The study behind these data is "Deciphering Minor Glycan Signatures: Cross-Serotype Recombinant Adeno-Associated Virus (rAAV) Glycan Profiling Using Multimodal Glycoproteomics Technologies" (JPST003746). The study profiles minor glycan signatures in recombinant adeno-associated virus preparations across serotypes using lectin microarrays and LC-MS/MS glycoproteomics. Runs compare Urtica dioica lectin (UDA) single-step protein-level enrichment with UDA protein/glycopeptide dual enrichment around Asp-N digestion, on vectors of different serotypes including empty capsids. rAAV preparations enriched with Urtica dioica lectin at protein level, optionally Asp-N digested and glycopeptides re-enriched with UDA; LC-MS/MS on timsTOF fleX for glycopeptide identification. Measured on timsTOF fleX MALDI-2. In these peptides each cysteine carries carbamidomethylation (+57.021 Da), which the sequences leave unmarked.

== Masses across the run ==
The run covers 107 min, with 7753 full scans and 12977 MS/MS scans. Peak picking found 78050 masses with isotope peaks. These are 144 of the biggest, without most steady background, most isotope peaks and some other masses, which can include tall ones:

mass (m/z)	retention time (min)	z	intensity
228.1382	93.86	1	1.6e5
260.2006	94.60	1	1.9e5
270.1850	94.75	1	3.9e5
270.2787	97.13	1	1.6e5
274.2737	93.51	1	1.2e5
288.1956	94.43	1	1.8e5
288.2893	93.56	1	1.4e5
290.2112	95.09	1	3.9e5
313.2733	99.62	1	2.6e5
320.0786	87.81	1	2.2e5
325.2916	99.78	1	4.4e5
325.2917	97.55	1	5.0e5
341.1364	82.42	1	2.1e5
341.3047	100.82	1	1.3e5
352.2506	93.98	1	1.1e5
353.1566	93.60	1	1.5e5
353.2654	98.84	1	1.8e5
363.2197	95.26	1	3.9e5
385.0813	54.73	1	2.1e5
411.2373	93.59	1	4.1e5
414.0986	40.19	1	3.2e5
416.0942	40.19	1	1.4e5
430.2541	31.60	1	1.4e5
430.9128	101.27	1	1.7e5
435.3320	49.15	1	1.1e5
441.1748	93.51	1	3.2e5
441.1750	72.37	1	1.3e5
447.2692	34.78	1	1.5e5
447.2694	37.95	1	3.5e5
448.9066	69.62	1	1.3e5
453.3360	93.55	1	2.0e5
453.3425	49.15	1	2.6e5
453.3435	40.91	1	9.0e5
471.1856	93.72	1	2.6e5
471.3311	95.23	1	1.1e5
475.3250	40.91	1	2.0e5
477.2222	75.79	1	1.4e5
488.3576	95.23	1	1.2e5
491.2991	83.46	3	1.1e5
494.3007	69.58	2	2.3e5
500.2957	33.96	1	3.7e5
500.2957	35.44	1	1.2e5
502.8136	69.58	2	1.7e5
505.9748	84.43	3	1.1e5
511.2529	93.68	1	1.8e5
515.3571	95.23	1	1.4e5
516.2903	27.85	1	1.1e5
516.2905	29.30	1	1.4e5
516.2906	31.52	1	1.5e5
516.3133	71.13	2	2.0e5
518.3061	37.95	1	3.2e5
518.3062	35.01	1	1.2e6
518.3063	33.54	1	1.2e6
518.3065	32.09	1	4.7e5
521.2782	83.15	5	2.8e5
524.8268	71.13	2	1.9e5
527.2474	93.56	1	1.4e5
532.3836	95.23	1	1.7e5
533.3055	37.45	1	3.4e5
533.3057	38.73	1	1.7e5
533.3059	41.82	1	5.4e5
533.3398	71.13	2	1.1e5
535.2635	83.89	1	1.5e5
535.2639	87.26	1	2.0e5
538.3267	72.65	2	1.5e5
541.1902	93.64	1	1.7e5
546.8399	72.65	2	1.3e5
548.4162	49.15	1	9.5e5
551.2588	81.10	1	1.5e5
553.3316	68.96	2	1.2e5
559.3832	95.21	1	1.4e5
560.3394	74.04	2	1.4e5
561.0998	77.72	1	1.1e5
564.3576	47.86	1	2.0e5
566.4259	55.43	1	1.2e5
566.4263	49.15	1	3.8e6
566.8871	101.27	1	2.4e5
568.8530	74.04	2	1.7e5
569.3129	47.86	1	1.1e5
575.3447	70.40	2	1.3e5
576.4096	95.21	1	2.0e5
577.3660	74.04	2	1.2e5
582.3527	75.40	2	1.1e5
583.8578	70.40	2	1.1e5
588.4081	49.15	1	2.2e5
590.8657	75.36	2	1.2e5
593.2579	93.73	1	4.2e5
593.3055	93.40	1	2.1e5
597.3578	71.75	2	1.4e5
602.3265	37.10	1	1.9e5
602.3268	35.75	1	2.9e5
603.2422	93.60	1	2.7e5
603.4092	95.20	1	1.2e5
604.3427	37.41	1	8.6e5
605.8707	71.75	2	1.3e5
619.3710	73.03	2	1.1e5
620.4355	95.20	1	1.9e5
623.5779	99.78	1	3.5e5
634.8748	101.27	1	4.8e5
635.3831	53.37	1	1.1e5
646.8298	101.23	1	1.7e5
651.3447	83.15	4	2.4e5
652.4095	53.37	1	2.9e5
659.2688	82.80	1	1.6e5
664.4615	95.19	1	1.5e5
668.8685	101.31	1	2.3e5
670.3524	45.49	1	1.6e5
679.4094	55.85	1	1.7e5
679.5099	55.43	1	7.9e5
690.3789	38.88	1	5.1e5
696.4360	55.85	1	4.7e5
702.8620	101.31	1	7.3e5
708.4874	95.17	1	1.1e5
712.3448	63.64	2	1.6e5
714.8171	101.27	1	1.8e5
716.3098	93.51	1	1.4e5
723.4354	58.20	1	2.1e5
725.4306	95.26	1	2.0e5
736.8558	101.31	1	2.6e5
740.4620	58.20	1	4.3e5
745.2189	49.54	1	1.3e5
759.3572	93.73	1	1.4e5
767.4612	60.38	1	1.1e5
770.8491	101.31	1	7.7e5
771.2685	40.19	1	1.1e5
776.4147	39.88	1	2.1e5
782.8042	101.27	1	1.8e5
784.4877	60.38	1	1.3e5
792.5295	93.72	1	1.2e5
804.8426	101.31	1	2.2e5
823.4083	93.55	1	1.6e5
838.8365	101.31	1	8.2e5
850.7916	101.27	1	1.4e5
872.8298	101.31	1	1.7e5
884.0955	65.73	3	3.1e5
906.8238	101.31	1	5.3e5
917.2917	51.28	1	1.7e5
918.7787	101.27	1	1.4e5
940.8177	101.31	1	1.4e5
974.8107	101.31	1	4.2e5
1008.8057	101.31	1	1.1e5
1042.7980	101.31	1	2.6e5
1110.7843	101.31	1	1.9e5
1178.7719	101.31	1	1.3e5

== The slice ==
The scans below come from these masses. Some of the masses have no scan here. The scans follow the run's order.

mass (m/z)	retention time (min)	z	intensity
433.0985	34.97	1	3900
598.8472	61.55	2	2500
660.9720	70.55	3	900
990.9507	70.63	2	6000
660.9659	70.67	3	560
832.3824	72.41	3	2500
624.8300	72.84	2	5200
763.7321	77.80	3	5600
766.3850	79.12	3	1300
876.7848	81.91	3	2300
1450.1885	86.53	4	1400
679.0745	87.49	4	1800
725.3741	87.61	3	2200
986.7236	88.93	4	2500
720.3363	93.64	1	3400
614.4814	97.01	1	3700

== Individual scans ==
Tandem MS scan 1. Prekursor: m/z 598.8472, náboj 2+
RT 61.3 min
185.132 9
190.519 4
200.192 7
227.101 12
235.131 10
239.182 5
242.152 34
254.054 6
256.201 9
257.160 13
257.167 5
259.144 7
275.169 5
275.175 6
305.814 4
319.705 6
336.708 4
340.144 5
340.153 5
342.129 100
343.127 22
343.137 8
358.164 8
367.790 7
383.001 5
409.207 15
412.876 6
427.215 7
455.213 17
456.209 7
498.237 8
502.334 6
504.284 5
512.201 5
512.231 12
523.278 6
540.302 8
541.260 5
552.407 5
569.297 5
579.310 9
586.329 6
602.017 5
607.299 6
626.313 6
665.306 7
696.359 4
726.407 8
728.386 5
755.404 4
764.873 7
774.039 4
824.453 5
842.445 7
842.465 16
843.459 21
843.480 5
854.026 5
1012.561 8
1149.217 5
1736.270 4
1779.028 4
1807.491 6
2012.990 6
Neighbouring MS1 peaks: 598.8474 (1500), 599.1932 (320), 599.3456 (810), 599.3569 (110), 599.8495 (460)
Annotation:
275.17,y2 +QK
842.47,y7
1012.56,y9 +GL
242.15,b3 +AIG
696.36,b7
257.16,y2-H2O
728.39,y6-NH3
824.45,y7-H2O
Call: AIGLPEDLIQK, probability 85%

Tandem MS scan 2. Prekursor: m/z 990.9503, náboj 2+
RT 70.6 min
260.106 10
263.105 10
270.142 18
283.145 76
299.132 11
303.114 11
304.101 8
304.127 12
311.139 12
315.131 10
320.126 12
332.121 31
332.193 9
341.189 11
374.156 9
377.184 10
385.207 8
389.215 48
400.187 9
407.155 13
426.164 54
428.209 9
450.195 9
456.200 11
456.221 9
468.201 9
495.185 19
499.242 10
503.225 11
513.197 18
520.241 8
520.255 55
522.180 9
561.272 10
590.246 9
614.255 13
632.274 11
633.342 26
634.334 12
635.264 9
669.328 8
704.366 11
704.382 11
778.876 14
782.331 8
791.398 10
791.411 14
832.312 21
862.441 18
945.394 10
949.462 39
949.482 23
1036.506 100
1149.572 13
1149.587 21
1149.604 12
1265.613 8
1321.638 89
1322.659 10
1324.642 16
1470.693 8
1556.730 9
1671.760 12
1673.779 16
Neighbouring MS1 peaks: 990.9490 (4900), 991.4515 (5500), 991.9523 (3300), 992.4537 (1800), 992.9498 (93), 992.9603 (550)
Annotation:
332.19,y3 +NAK
389.22,y4 +G
520.26,y5 +M
633.34,y6 +I
704.38,y7 +A
791.41,y8 +S
862.44,y9 +A
949.48,y10 +S
1036.51,y11 +S
1149.59,y12 +L
1321.64,y14 +GD
311.14,b2 +YF
426.16,b3 +D
513.20,b4 +S
832.31,b7 +FGD
945.39,b8 +L
503.23,y5-NH3
495.19,b4-H2O
283.15,a2
303.11,int. MGN
320.13,int. FGD
407.16,int. DSFG
Call: YFDSFGDLSSASAIMGNAK, probability 99%

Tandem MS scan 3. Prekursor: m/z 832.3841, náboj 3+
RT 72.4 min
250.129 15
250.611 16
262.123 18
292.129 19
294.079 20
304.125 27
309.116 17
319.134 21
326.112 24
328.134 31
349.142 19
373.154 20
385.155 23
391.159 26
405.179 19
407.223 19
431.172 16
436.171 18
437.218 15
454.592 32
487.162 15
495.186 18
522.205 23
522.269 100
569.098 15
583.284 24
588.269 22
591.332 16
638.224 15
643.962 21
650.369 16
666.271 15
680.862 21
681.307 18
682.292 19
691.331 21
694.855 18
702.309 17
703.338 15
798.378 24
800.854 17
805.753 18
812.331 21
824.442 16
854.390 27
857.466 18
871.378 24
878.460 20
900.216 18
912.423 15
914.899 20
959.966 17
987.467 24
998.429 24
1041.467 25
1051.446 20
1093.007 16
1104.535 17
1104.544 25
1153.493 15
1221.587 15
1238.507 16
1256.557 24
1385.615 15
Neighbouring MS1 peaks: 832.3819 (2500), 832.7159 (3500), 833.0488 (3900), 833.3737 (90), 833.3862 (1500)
Annotation:
522.27,y4
798.38,y6 +FE
912.42,y7 +N
1041.47,y8 +E
1256.56,y10 +SQ
987.47,y16++
1104.54,y18++ +FS
522.21,b4
998.43,b8
1221.59,b10-H2O
292.13,int. FSG
391.16,int. ENF
Call: (+42.01)-MNFSGKYQLQSQENFEPFMK, probability 85%

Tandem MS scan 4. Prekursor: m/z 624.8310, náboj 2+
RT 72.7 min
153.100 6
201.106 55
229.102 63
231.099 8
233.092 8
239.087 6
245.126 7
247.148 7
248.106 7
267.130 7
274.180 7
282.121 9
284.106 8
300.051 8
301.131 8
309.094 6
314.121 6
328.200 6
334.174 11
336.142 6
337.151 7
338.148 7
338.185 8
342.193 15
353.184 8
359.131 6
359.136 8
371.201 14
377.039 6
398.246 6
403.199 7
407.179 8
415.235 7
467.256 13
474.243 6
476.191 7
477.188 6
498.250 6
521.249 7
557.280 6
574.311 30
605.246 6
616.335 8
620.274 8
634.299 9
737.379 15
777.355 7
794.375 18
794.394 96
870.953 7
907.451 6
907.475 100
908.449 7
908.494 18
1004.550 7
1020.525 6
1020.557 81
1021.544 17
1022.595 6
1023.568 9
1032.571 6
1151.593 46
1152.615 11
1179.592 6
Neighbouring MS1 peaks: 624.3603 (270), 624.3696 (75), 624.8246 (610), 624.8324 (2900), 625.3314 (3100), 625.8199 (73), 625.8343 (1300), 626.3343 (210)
Annotation:
574.31,y4
737.38,y5 +Y
794.39,y6 +G
907.48,y7 +L
1020.56,y8 +I
1151.59,y9 +M
229.10,b2 +PM
371.20,y3-NH3
557.28,y4-NH3
777.36,y6-NH3
201.11,a2
301.13,int. WN
334.17,int. LGY
415.24,int. MILG
Call: PMILGYWNVR, probability 98%

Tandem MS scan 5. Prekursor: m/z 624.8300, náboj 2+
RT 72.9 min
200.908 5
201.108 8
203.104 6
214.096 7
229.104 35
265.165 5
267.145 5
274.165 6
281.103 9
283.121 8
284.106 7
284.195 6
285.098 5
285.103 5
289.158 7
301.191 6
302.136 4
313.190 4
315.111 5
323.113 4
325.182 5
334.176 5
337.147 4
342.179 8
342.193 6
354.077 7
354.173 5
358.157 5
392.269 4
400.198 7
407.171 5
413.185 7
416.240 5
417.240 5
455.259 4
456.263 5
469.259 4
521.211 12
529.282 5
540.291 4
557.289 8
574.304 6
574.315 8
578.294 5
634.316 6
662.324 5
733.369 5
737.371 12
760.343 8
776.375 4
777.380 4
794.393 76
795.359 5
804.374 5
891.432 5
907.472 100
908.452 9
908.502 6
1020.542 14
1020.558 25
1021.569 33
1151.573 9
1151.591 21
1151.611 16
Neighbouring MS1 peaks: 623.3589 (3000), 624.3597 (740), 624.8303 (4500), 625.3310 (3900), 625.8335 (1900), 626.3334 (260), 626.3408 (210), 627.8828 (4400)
Same precursor as scan 4 and at about the same time. Recurring here: scan 4's b2, y4, y5, y6, y7, y8 and y9.
Annotation:
574.32,y4
737.37,y5 +Y
794.39,y6 +G
907.47,y7 +L
1020.56,y8 +I
1151.61,y9 +M
229.10,b2 +PM
342.18,b3 +I
557.29,y4-NH3
777.38,y6-NH3
201.11,a2
284.20,int. ILG
334.18,int. LGY
400.20,int. WNV
407.17,int. GYW
521.21,int. GYWN
Call: PMILGYWNVR, probability 95%

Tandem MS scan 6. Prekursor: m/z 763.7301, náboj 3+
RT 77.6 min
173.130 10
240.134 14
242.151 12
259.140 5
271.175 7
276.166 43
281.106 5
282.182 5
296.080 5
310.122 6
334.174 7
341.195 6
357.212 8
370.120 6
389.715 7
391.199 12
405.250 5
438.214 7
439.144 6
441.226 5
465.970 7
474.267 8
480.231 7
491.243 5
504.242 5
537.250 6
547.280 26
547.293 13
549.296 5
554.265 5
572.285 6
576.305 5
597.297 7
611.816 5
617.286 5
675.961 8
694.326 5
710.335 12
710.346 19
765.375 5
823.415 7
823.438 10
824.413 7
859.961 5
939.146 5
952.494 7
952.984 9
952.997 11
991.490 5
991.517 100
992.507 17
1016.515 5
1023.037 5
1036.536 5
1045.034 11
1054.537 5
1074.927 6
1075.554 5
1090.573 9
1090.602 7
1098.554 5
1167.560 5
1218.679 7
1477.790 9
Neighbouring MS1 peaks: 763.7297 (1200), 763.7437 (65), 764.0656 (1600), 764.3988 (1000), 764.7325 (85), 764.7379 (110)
Annotation:
276.17,y2 +TR
391.20,y3 +D
547.28,y5 +GV
710.35,y6 +Y
823.44,y7 +I
991.52,y9 +PA
1090.60,y10 +V
1218.68,y11 +K
952.49,y16++
1016.52,y17++ +Q
1045.03,y18++ +G
572.29,b5
259.14,y2-NH3
1036.54,y18-NH3++
240.13,b3-H2O
554.27,b5-H2O
173.13,a2
242.15,int. LQ
282.18,int. PAI
334.17,int. IYG
357.21,int. EKV
953.00,y16++ 13C
Call: SLGQWLQEEKVPAIYGVDTR, probability 99%

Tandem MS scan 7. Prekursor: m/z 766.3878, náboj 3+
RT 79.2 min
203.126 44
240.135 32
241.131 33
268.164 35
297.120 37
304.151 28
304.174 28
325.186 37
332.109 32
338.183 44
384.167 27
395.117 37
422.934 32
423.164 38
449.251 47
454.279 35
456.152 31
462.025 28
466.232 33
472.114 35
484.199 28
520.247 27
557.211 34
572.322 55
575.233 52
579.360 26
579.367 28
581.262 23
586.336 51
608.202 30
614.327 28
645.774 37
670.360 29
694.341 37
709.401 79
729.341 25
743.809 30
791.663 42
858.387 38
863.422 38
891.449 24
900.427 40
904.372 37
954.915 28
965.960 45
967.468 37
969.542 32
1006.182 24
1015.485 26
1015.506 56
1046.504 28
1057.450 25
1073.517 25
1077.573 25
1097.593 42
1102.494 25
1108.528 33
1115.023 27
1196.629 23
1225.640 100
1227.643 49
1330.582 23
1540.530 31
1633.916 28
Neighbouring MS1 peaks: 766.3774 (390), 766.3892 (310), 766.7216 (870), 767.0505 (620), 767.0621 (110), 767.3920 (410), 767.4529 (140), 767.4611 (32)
Annotation:
579.36,y4
1097.59,y8
1225.64,y9 +Q
900.43,y15++
965.96,y16++ +M
1015.51,y17++ +V
268.16,b3 +APV
858.39,b9
449.25,y3-NH3
863.42,y14-NH3++
891.45,y15-H2O++
332.11,int. SED
Call: APVVMGSSEDVQEFLEIYRK, probability 90%

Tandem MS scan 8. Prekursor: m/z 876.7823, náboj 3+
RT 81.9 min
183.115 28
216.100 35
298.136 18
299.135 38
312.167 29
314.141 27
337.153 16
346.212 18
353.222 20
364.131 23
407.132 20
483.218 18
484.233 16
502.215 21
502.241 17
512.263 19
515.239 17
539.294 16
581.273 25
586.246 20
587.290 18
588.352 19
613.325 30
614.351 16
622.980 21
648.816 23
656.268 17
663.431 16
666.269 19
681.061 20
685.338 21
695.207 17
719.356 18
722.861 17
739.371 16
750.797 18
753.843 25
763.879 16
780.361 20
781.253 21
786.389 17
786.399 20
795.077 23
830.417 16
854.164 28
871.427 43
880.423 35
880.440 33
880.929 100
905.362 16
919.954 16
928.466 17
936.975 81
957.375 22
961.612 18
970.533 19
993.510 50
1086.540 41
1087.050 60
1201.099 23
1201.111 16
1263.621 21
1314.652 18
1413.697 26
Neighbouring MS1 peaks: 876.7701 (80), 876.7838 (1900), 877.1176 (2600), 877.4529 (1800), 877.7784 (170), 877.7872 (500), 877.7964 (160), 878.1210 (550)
Annotation:
312.17,y3 +VGH
613.33,y6 +STL
1413.70,y13
786.40,y15++ +GT
880.44,y17++ +TS
936.98,y18++ +L
993.51,y19++ +L
1086.54,y20++ +W
1201.11,y22++ +TQ
970.53,b8
871.43,y17-H2O++
928.47,y18-NH3++
739.37,b6-NH3
1087.05,y20++ 13C
Call: INTQWLLTSGTTEANAWKSTLVGH, probability 90%

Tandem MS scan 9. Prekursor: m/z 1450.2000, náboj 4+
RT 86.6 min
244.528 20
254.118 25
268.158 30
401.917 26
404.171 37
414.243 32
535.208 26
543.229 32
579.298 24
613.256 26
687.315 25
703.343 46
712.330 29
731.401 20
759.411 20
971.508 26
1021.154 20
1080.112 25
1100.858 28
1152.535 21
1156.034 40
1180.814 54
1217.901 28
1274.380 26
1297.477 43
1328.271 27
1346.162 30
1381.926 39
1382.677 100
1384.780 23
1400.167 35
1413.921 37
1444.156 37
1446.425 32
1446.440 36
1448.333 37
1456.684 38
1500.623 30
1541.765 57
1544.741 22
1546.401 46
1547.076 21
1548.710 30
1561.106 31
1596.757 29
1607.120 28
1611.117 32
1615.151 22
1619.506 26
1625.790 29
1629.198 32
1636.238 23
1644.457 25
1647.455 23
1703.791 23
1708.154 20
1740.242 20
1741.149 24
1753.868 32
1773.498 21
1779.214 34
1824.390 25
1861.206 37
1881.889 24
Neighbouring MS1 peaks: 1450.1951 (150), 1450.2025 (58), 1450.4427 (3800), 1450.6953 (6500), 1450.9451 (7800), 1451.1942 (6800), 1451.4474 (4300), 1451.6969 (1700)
Annotation: no ion series assigned
Call: unassigned

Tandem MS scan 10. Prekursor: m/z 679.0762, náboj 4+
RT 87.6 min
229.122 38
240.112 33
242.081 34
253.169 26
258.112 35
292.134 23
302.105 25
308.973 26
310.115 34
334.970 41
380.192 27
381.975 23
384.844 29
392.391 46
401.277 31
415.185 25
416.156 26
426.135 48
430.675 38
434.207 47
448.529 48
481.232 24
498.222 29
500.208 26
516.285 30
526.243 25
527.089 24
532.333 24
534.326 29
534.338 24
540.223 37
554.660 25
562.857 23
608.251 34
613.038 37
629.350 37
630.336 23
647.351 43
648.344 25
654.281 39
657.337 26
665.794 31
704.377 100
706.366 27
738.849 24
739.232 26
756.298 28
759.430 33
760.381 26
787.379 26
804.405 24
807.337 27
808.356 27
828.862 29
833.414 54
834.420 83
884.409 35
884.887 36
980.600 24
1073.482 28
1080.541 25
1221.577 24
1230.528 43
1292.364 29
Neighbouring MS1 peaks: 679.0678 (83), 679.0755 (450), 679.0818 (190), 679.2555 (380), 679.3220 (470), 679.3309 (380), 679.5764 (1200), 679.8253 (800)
Annotation:
532.33,y4
647.35,y5 +D
704.38,y6 +G
833.41,y7 +E
657.34,b5
1230.53,b10
738.85,b12++ +VF
884.41,b14++ +YQ
629.35,y5-H2O
630.34,y5-NH3
526.24,b4-H2O
380.19,int. HIE
415.19,int. GEEV
416.16,int. DYH
Call: KDYHIEEGEEVFYQLEGDMILR, probability 90%

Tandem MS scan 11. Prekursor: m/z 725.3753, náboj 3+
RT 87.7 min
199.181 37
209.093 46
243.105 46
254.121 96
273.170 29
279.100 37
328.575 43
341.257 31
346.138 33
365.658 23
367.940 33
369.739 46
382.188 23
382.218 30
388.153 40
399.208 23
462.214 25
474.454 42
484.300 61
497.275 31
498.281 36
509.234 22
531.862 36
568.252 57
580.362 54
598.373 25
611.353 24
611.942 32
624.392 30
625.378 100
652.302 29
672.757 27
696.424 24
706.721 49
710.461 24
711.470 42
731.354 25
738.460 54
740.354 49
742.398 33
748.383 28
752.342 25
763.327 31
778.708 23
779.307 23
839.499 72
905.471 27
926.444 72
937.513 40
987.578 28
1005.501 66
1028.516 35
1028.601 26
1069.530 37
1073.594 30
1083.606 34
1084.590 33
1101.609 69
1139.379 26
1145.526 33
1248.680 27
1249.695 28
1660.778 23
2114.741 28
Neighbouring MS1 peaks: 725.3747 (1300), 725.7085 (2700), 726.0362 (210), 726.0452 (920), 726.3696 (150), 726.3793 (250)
Annotation:
497.28,y4
740.35,y6 +NE
926.44,y7 +W
399.21,b3 +RNQ
625.38,b5 +LL
738.46,b6 +L
369.74,b6++
1101.61,b9 +EFS
1248.68,b10 +F
382.22,y3-H2O
254.12,b2-NH3
382.19,b3-NH3
1083.61,b9-H2O
1084.59,b9-NH3
710.46,a6
568.25,int. FSFW
Call: RNQLLLEFSFWNEPQPR, probability 90%

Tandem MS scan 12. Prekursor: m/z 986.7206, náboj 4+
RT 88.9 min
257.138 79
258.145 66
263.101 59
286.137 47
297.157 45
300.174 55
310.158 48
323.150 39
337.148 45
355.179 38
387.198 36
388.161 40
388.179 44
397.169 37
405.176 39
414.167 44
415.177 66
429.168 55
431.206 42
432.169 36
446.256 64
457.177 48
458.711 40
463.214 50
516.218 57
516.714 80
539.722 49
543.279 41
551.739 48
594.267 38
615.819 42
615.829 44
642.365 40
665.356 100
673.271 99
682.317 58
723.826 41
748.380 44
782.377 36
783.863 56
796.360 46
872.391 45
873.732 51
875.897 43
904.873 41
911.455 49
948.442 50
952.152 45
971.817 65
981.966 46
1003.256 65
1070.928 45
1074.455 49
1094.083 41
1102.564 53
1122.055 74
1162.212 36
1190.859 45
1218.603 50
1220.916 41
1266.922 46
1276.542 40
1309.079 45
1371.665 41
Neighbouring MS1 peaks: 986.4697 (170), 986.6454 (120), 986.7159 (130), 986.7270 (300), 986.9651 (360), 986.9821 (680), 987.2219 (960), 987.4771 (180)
Annotation:
446.26,y4
1102.56,y9
615.83,y10++ +K
665.36,y11++ +V
673.27,b5
337.15,b5++
458.71,b7++ +KD
516.22,b8++ +D
551.74,b9++ +A
948.44,b16++
258.15,y2-H2O
543.28,y5-NH3
257.14,a2
981.97,precursor-H2O++++
405.18,int. FEQ
Call: HFEQMKDDAIVCNIGHFDVEIDVKWLNENAVEK via the M+1 peak, probability 30%; or HFEQMKDDAIVCN(+0.98)IGHFDVEIDVKWLNENAVEK, probability 10%; or HFEQMKDDAIVCNIGHFDVEIDVKWLNEN(+0.98)AVEK, probability 5%
A deamidated peptide is hard to tell from a heavier isotope of the unmodified one.

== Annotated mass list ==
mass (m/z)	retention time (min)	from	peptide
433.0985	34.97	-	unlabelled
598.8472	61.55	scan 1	AIGLPEDLIQK
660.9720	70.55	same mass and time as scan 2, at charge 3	YFDSFGDLSSASAIMGNAK
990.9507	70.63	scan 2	YFDSFGDLSSASAIMGNAK
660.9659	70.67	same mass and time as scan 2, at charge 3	YFDSFGDLSSASAIMGNAK
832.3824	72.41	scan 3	(+42.01)-MNFSGKYQLQSQENFEPFMK
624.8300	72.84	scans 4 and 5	PMILGYWNVR
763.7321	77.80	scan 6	SLGQWLQEEKVPAIYGVDTR
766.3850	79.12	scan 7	APVVMGSSEDVQEFLEIYRK
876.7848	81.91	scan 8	INTQWLLTSGTTEANAWKSTLVGH
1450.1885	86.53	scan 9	unlabelled
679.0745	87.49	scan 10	KDYHIEEGEEVFYQLEGDMILR
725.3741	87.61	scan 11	RNQLLLEFSFWNEPQPR
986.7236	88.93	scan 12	HFEQMKDDAIVCNIGHFDVEIDVKWLNENAVEK via the M+1 peak (only a guess)
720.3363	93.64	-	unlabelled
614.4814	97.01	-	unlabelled